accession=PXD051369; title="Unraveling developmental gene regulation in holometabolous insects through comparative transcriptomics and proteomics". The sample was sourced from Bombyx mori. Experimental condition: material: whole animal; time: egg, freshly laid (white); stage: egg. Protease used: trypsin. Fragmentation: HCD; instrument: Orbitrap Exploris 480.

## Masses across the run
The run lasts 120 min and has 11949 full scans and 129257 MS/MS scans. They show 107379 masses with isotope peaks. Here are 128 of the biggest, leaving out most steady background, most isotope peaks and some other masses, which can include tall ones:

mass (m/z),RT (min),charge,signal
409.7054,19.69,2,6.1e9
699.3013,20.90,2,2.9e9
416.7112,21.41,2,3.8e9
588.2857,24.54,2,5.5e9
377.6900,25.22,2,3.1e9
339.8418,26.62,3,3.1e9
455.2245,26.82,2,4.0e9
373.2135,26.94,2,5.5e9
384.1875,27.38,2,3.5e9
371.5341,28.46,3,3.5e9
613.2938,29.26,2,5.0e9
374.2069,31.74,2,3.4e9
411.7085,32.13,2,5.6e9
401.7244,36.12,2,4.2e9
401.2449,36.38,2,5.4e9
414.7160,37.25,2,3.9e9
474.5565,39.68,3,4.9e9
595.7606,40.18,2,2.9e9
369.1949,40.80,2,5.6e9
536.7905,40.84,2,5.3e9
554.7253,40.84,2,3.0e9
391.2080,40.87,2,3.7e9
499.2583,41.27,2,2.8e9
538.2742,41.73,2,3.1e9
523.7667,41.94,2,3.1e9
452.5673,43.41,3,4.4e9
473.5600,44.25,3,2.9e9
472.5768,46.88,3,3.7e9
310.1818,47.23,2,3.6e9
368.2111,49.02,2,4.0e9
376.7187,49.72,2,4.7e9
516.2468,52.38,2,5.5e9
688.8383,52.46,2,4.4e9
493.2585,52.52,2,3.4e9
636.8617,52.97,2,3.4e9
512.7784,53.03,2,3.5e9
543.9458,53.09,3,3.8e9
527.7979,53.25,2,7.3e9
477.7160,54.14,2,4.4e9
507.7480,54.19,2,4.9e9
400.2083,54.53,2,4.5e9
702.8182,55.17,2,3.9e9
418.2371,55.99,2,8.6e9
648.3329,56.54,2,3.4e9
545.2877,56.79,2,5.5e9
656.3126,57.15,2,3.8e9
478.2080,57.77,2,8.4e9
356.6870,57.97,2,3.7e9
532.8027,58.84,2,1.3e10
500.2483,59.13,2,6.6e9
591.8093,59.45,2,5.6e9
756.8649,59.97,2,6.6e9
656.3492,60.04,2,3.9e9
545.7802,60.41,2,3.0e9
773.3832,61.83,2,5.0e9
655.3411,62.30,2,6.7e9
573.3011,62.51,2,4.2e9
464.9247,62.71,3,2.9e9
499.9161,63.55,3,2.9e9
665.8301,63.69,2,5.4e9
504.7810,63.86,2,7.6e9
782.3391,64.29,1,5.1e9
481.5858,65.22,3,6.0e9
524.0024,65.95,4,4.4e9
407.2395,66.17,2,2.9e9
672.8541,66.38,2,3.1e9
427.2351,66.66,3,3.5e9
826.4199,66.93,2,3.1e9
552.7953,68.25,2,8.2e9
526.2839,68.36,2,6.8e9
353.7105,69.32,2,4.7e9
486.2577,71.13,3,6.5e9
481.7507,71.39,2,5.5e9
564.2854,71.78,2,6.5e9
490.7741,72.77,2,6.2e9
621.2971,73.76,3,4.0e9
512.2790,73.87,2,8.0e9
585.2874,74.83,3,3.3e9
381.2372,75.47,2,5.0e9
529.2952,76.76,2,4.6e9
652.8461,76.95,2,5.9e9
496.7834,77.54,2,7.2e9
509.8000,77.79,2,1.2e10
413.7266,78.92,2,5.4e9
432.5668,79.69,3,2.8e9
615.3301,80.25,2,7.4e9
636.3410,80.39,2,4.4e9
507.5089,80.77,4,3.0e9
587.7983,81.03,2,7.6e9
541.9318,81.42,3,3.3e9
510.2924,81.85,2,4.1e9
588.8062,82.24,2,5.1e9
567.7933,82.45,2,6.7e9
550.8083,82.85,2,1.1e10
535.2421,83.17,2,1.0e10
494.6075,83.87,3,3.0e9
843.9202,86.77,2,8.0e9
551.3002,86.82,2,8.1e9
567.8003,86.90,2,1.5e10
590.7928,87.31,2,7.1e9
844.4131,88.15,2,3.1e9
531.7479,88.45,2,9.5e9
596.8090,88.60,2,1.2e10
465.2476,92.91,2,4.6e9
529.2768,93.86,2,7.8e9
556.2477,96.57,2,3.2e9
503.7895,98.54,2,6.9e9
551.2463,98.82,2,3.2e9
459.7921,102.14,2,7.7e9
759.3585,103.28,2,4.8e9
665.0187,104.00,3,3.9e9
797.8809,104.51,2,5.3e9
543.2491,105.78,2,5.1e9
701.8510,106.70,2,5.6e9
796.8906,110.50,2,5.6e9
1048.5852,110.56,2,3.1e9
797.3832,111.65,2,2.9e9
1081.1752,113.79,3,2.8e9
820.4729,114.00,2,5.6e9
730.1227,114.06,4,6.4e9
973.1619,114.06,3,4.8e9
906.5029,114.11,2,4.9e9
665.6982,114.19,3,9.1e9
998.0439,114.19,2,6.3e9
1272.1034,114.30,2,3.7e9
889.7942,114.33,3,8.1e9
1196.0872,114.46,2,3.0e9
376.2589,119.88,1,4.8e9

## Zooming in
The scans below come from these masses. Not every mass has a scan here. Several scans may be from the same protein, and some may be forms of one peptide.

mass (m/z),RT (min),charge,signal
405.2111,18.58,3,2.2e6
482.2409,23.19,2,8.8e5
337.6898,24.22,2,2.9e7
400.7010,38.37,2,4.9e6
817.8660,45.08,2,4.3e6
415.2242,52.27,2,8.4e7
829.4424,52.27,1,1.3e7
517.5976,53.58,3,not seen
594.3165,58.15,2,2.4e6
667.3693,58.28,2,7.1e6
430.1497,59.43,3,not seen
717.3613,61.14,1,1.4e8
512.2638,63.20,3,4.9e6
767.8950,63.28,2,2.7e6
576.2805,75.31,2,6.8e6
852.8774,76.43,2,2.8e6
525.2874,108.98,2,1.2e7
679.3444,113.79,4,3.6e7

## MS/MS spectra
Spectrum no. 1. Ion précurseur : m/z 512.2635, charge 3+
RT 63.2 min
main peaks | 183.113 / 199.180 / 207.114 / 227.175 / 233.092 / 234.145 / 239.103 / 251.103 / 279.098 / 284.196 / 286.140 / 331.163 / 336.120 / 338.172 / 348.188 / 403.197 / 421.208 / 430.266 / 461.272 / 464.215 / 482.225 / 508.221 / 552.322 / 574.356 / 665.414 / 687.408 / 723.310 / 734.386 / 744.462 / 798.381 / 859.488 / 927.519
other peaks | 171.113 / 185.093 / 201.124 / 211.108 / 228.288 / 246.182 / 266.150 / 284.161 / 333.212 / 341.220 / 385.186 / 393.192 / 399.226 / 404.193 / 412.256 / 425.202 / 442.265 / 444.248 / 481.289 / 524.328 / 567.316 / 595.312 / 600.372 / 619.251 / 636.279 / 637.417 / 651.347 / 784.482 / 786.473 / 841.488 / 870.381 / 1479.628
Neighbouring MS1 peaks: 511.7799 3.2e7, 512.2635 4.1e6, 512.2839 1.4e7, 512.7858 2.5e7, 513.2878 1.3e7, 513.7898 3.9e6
Assignment: RPVQALFSQDSMR (very likely, 90%)
Protein: Inter-alpha-trypsin inhibitor heavy chain H4-like (A0A8R2HM57)
Peaks accounted for: 333.21 is b6²⁺, 393.19 is y3, 481.29 is b4, 508.22 is y4, 552.32 is b5, 619.25 is y5-NH3, 636.28 is y5, 637.42 is a6, 665.41 is b6, 723.31 is y6, 870.38 is y7

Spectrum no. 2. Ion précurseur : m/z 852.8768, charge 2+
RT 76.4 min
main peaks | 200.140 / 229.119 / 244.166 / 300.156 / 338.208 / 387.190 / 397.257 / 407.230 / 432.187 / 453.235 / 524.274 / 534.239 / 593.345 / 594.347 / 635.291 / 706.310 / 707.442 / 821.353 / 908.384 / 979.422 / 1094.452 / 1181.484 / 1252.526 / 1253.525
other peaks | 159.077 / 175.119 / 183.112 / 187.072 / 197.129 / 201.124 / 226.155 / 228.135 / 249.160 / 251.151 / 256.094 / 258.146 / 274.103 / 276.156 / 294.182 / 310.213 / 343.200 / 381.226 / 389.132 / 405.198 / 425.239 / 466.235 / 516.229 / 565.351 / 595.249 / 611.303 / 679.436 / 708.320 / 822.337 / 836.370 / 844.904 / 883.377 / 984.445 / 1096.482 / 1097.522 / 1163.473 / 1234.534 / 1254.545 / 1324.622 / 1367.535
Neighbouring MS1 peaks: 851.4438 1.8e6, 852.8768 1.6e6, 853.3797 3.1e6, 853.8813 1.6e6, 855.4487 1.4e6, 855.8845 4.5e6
Assignment: (pyro)-QLLDASDASDATEEEK (near certain, 99%)
Protein: Inter-alpha-trypsin inhibitor heavy chain H4-like (A0A8R2HM57)
Peaks accounted for: 159.08 is int AS, 187.07 is int DA, 197.13 is a2, 201.12 is int LD-CO, 229.12 is int LD, 256.09 is int DAS-H2O, 258.15 is y2-H2O, 274.10 is int DAS, 276.16 is y2, 300.16 is int LDA, 310.21 is a3, 338.21 is b3, 387.19 is y3-H2O, 389.13 is int DASD, 405.20 is y3, 425.24 is a4, 453.24 is b4, 516.23 is y4-H2O, 524.27 is b5, 534.24 is y4, 611.30 is b6, 635.29 is y5, 708.32 is b7-H2O, 821.35 is y7, 908.38 is y8, 979.42 is y9, 1094.45 is y10, 1163.47 is y11-H2O, 1181.48 is y11, 1252.53 is y12, 1253.53 is y12 13C, 1367.54 is y13

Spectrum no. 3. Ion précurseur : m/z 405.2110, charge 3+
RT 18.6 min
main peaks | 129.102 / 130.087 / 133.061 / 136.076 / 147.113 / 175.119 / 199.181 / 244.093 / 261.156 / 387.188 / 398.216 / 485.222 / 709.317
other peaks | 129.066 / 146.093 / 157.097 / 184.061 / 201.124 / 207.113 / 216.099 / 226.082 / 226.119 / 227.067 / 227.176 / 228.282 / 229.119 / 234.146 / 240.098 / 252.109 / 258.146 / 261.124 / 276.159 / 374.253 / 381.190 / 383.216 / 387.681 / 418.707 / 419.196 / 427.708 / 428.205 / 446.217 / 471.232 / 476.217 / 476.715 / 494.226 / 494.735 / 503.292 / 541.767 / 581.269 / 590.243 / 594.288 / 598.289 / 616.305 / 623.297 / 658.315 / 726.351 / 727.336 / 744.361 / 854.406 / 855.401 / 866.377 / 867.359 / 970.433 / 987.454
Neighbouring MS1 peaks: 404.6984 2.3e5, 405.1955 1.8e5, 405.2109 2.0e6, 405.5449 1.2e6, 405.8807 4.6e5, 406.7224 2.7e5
Assignment: not identified

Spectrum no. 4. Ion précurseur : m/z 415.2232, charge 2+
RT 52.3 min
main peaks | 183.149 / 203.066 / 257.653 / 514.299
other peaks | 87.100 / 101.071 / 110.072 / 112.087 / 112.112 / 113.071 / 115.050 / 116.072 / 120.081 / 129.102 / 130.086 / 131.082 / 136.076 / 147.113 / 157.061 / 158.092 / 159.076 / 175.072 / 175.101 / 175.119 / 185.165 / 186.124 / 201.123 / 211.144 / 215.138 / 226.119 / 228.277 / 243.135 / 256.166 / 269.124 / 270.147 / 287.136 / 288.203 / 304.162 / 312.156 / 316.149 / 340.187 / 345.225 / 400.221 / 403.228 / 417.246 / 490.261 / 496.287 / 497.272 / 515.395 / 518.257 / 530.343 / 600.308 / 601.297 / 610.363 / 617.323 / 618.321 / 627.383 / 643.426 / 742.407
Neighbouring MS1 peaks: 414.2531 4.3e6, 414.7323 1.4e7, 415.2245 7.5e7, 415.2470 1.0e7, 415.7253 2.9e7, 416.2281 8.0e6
Assignment: SDLPLER (near certain, 99%)
Protein: Inter-alpha-trypsin inhibitor heavy chain H4-like (A0A8R2HM57)
Peaks accounted for: 112.09 is imm R-NH3, 158.09 is y1-NH3, 175.07 is a2, 175.12 is y1, 183.15 is int LP-CO, 203.07 is b2, 211.14 is int LP, 215.14 is int LE-CO, 243.14 is int LE, 257.65 is y4²⁺, 287.14 is y2-NH3, 304.16 is y2, 316.15 is b3, 340.19 is int PLE, 400.22 is y3-NH3, 417.25 is y3, 496.29 is y4-H2O, 497.27 is y4-NH3, 514.30 is y4, 610.36 is y5-NH3, 627.38 is y5, 742.41 is y6

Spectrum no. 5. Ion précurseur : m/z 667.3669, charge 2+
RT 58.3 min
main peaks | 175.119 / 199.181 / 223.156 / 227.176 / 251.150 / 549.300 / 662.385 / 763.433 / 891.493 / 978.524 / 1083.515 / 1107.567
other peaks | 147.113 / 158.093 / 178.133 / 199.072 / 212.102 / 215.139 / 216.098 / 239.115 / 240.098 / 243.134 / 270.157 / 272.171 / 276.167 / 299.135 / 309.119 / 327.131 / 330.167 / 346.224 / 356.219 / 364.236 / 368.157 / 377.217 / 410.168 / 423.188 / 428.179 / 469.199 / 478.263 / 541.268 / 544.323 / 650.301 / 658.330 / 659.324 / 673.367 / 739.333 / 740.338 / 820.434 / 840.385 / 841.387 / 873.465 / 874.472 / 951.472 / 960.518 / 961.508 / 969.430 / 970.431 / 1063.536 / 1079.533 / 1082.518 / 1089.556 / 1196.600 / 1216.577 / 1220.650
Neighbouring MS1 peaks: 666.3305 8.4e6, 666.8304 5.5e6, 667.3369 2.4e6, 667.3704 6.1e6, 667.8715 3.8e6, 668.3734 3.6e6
Assignment: LLESQTLATTTR (near certain, 99%)
Protein: Coiled-coil domain-containing protein 43 (A0A8R2AQ32)
Peaks accounted for: 158.09 is y1-NH3, 175.12 is y1, 199.18 is a2, 215.14 is int TL, 216.10 is int SQ, 227.18 is b2, 243.13 is int LE, 276.17 is y2, 330.17 is int LES, 356.22 is b3, 377.22 is y3, 478.26 is y4, 549.30 is y5, 662.39 is y6, 763.43 is y7, 874.47 is y8-NH3, 891.49 is y8, 960.52 is y9-H2O, 978.52 is y9, 1089.56 is y10-H2O, 1107.57 is y10, 1220.65 is y11

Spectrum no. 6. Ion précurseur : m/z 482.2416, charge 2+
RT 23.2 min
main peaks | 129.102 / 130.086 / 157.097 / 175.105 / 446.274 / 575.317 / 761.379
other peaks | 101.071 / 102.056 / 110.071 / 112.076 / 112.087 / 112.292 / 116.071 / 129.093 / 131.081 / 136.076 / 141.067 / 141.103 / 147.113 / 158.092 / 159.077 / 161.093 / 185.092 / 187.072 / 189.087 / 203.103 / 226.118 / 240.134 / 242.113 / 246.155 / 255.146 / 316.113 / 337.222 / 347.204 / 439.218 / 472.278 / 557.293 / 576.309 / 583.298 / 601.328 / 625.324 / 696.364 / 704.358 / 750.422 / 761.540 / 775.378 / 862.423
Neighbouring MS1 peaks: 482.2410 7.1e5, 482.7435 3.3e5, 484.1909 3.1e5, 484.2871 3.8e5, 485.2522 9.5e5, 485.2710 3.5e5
Assignment: TTGEEVTAR (near certain, 99%)
Protein: Pre-mRNA-processing factor 39 (A0A8R1WG01)
Peaks accounted for: 102.06 is imm E, 112.09 is imm R-NH3, 131.08 is int TG-CO, 141.07 is int TG-H2O, 158.09 is y1-NH3, 159.08 is int TG, 175.11 is a2, 185.09 is b2-H2O, 187.07 is int GE, 203.10 is b2, 242.11 is b3-H2O, 246.16 is y2, 316.11 is int GEE, 347.20 is y3, 446.27 is y4, 575.32 is y5, 704.36 is y6, 761.38 is y7, 862.42 is y8

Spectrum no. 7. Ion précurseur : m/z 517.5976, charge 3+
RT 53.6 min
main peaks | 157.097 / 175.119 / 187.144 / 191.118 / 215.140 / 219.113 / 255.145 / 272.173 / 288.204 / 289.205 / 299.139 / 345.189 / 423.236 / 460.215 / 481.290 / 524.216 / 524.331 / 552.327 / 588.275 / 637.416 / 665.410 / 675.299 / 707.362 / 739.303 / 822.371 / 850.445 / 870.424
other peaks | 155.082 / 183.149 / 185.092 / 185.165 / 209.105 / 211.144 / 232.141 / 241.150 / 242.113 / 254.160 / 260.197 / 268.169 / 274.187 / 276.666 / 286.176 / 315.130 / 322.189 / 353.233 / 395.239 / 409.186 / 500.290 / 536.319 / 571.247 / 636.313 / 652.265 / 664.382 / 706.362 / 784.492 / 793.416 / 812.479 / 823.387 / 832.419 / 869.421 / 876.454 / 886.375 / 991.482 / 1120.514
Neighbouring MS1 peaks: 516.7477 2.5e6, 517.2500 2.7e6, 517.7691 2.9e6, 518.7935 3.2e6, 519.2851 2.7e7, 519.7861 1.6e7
Relative to scan 1, this peptide measures about 16.00 Da heavier. Shared peaks include that scan's b4, b5 and b6. Shifted by that mass: scan 1's y3 to 409.19, y4 to 524.22, y6 to 739.30, y7 to 886.38.
Assignment: RPVQALFSQDSM(ox)R (near certain, 99%)
Protein: Inter-alpha-trypsin inhibitor heavy chain H4-like (A0A8R2HM57)
Peaks accounted for: 175.12 is y1, 232.14 is b4-H2O²⁺, 241.15 is b4²⁺, 254.16 is b2, 276.67 is b5²⁺, 345.19 is y3-CH4SO, 353.23 is b3, 409.19 is y3, 460.22 is y4-CH4SO, 481.29 is b4, 524.22 is y4, 524.33 is a5, 552.33 is b5, 588.28 is y5-CH4SO, 637.42 is a6, 652.27 is y5, 665.41 is b6, 739.30 is y6, 812.48 is b7, 822.37 is y7-CH4SO, 886.38 is y7

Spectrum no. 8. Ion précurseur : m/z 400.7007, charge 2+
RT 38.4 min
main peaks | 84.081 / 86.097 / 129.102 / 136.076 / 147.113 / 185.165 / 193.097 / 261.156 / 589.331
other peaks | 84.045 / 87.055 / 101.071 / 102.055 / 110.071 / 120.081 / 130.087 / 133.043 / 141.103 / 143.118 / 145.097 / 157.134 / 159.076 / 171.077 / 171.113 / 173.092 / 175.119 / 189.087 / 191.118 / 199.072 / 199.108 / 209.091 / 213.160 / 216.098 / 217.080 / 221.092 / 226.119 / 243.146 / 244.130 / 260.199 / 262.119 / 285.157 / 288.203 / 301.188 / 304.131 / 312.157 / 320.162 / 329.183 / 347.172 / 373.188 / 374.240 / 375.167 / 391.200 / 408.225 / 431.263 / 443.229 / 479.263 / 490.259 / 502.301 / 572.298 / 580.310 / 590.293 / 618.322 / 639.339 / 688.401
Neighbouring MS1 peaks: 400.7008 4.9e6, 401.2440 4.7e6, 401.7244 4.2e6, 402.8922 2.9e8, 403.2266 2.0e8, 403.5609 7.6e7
Assignment: GYTAFNK (near certain, 99%)
Protein: Inter-alpha-trypsin inhibitor heavy chain H4-like (A0A8R2HM57)
Peaks accounted for: 84.08 is imm K-NH3, 87.06 is imm N, 120.08 is imm F, 129.10 is y1-H2O, 130.09 is y1-NH3, 136.08 is imm Y, 147.11 is y1, 193.10 is a2, 221.09 is b2, 243.15 is y2-H2O, 244.13 is y2-NH3, 261.16 is y2, 304.13 is b3-H2O, 320.16 is int TAF, 375.17 is b4-H2O, 391.20 is y3-NH3, 408.23 is y3, 479.26 is y4, 580.31 is y5
Probable co-eluting peptide: LVSAGINK (2+), giving 213.16 is b2, 374.24 is y3, 431.26 is y4, 502.30 is y5, 589.33 is y6, 688.40 is y7

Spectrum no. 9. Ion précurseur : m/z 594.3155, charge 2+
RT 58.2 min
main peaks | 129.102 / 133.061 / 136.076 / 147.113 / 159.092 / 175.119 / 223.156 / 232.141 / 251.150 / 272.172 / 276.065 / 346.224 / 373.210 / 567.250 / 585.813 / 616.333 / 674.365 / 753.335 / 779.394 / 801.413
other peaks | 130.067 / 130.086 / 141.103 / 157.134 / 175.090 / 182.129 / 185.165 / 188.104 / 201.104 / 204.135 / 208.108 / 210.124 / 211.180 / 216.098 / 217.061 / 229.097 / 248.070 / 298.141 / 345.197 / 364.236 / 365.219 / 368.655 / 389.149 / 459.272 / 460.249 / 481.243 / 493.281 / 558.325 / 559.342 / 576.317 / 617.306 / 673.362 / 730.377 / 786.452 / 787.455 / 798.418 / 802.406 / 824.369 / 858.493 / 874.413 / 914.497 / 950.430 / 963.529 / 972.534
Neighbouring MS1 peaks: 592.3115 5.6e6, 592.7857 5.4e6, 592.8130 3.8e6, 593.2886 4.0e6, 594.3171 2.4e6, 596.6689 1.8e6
Assignment: NTNALDVAAAAR via the M+1 peak (likely, 70%)
Protein: Coiled-coil domain-containing protein 43 (A0A8R2AQ32), if the peptide is right
Peaks accounted for: 175.12 is y1, 188.10 is a2, 216.10 is b2, 459.27 is y5, 558.33 is y6, 673.36 is y7, 674.37 is y7 13C, 786.45 is y8, 787.46 is y8 13C

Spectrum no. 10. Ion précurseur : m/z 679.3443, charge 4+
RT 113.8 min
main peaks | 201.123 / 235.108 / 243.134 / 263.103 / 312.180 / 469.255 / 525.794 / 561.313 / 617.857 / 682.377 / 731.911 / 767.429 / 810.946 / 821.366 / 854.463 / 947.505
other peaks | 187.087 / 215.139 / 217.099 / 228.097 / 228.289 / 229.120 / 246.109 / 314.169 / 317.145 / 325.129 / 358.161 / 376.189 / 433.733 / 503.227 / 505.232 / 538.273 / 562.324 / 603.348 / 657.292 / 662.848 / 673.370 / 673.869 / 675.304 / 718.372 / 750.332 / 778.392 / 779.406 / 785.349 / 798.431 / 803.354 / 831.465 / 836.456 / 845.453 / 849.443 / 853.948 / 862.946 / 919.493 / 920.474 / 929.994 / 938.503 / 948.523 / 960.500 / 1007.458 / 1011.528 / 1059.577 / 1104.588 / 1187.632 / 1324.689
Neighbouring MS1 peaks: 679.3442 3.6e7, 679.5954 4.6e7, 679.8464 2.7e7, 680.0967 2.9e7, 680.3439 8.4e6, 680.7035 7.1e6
Assignment: no reliable match

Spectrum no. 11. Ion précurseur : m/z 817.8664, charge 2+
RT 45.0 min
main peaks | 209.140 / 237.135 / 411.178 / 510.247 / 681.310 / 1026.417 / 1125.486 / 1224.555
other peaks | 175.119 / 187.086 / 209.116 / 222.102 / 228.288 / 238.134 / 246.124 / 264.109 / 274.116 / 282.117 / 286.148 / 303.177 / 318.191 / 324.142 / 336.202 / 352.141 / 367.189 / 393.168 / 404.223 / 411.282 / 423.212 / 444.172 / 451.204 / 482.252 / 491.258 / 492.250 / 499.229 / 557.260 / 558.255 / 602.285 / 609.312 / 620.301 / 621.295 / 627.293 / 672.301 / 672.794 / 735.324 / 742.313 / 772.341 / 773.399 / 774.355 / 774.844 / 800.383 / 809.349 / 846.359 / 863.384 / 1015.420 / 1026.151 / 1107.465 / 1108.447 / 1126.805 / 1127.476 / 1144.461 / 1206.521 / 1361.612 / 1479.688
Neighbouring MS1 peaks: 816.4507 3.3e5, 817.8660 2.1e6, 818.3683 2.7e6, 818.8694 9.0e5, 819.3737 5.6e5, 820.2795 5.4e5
Assignment: not identified

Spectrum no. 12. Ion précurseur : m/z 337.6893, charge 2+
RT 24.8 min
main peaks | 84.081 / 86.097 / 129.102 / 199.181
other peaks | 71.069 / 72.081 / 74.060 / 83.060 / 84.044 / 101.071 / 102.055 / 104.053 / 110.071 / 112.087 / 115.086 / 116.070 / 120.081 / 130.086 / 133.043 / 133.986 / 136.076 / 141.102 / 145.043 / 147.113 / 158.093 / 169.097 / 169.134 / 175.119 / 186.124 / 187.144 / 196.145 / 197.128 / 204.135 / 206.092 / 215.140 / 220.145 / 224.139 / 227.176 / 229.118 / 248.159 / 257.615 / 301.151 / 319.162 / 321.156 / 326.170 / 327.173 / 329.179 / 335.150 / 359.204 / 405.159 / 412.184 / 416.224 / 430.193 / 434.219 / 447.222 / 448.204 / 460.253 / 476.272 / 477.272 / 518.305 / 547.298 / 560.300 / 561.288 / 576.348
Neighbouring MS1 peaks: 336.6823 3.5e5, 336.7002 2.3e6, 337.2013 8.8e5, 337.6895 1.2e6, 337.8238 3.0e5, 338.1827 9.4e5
Assignment: unknown

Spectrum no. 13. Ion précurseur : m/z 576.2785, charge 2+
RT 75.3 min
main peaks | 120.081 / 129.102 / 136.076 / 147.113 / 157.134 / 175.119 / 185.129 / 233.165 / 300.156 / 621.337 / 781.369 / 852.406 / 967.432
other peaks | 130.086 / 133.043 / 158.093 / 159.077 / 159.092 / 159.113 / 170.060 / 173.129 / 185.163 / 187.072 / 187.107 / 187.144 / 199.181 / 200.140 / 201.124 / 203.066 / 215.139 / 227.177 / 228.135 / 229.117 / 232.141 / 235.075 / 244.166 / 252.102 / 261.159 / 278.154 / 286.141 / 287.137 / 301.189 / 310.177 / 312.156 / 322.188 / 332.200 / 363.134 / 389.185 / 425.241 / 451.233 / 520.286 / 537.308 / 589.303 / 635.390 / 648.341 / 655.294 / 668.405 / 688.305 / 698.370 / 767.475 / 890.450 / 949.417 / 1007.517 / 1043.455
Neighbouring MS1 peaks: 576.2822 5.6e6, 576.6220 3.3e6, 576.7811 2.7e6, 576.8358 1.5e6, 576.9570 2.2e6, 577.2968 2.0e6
Assignment: AIDAC(cam)GLEFR (near certain, 99%)
Protein: Pre-mRNA-processing factor 39 (A0A8R1WG01)
Peaks accounted for: 120.08 is imm F, 133.04 is imm C(cam), 157.13 is a2, 158.09 is y1-NH3, 159.08 is int DA-CO, 175.12 is y1, 185.13 is b2, 187.07 is int DA, 201.12 is int ID-CO, 229.12 is int ID, 300.16 is b3, 322.19 is y2, 451.23 is y3, 621.34 is y5, 781.37 is y6, 852.41 is y7, 949.42 is y8-H2O, 967.43 is y8

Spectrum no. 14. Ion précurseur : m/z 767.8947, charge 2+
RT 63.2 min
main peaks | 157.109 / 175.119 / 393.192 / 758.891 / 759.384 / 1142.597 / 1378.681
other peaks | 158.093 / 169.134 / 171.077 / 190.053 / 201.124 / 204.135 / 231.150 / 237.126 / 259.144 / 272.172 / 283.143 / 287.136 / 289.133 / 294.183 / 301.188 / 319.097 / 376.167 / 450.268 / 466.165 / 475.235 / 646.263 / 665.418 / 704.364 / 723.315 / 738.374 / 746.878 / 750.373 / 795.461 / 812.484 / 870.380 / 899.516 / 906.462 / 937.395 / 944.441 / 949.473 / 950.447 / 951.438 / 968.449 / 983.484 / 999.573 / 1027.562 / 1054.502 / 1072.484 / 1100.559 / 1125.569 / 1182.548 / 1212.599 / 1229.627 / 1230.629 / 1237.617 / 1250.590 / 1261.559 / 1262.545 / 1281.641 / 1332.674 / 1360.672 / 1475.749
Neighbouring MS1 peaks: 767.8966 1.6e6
Same neutral mass as scan 1, in a different charge state and at about the same time. Recurring here: that scan's b6, y3, y6 and y7.
Assignment: RPVQALFSQDSMR (near certain, 99%)
Protein: Inter-alpha-trypsin inhibitor heavy chain H4-like (A0A8R2HM57)
Peaks accounted for: 157.11 is y1-H2O, 158.09 is y1-NH3, 175.12 is y1, 289.13 is y2-NH3, 376.17 is y3-NH3, 393.19 is y3, 665.42 is b6, 723.32 is y6, 758.89 is precursor-H2O²⁺, 759.38 is precursor-NH3²⁺, 795.46 is b7-NH3, 812.48 is b7, 870.38 is y7, 899.52 is b8, 999.57 is a9, 1027.56 is b9, 1054.50 is y9, 1125.57 is b10-NH3, 1142.60 is b10, 1182.55 is y10, 1212.60 is b11-NH3, 1229.63 is b11, 1230.63 is b11 13C, 1281.64 is y11, 1332.67 is a12, 1360.67 is b12, 1378.68 is y12

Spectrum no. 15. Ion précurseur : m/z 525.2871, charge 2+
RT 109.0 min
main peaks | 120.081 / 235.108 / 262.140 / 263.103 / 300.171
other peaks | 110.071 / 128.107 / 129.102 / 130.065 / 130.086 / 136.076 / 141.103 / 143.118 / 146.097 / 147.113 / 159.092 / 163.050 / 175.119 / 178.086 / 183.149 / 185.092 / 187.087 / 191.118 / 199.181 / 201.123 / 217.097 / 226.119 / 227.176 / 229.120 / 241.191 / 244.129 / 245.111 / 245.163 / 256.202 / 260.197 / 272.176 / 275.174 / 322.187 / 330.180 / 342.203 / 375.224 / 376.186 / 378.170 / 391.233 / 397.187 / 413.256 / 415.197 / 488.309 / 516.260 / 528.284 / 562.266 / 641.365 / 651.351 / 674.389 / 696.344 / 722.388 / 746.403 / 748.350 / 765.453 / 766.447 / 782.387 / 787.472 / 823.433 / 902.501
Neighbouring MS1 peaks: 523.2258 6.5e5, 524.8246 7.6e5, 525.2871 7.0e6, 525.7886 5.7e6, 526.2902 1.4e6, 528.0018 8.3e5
Assignment: FDLWLIDK (near certain, 99%)
Protein: Coiled-coil domain-containing protein 43 (A0A8R2AQ32)
Peaks accounted for: 120.08 is imm F, 129.10 is y1-H2O, 130.09 is y1-NH3, 147.11 is y1, 159.09 is imm W, 199.18 is int LI-CO, 201.12 is int DL-CO, 227.18 is int LI, 229.12 is int DL, 235.11 is a2, 244.13 is y2-H2O, 245.11 is y2-NH3, 262.14 is y2, 263.10 is b2, 272.18 is int LW-CO, 300.17 is int LW, 342.20 is int LID, 375.22 is y3, 376.19 is b3, 413.26 is int LWL, 415.20 is int DLW, 488.31 is y4, 528.28 is int DLWL, 562.27 is b4, 674.39 is y5, 787.47 is y6, 902.50 is y7

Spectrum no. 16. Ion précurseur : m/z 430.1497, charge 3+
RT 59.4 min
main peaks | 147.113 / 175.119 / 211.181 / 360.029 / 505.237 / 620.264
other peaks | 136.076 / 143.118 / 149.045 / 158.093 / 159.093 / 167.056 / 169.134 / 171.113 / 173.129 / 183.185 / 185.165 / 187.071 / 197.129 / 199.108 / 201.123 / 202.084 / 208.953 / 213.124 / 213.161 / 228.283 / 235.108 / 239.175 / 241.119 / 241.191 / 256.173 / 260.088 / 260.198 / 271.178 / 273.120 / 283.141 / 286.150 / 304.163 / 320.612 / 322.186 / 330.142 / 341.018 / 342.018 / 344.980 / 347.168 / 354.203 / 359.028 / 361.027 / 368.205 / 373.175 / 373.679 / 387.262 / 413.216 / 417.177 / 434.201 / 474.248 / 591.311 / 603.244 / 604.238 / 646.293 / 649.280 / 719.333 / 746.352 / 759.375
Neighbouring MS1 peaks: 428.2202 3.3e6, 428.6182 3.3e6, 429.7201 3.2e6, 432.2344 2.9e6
Assignment: none found

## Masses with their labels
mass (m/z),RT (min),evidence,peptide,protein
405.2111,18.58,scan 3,unknown,-
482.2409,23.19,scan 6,TTGEEVTAR,Pre-mRNA-processing factor 39 (A0A8R1WG01)
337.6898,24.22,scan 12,unknown,-
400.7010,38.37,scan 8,GYTAFNK,Inter-alpha-trypsin inhibitor heavy chain H4-like (A0A8R2HM57)
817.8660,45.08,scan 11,unknown,-
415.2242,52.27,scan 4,SDLPLER,Inter-alpha-trypsin inhibitor heavy chain H4-like (A0A8R2HM57)
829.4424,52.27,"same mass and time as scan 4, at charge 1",SDLPLER,Inter-alpha-trypsin inhibitor heavy chain H4-like (A0A8R2HM57)
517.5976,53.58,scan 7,RPVQALFSQDSM(ox)R,Inter-alpha-trypsin inhibitor heavy chain H4-like (A0A8R2HM57)
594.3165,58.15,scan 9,NTNALDVAAAAR via the M+1 peak (uncertain),"Coiled-coil domain-containing protein 43 (A0A8R2AQ32), if the peptide is right"
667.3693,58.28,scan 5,LLESQTLATTTR,Coiled-coil domain-containing protein 43 (A0A8R2AQ32)
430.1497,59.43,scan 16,unknown,-
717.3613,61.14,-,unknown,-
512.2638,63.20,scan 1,RPVQALFSQDSMR,Inter-alpha-trypsin inhibitor heavy chain H4-like (A0A8R2HM57)
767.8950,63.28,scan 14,RPVQALFSQDSMR,Inter-alpha-trypsin inhibitor heavy chain H4-like (A0A8R2HM57)
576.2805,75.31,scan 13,AIDAC(cam)GLEFR,Pre-mRNA-processing factor 39 (A0A8R1WG01)
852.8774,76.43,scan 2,(pyro)-QLLDASDASDATEEEK,Inter-alpha-trypsin inhibitor heavy chain H4-like (A0A8R2HM57)
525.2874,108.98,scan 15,FDLWLIDK,Coiled-coil domain-containing protein 43 (A0A8R2AQ32)
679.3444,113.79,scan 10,unknown,-

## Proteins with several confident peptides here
- Scans 1, 2, 4, 7, 8 and 14: 4 peptides of Inter-alpha-trypsin inhibitor heavy chain H4-like (A0A8R2HM57). These scans cover residues 617-623, 632-647 and 736-755 of its 898 residues.
- Scans 5 and 15: 2 peptides of Coiled-coil domain-containing protein 43 (A0A8R2AQ32). These scans cover residues 6-13 and 91-102 of its 199 residues. Scan 9 may belong here too.
- Scans 6 and 13: 2 peptides of Pre-mRNA-processing factor 39 (A0A8R1WG01). These scans cover residues 437-446 and 560-568 of its 927 residues.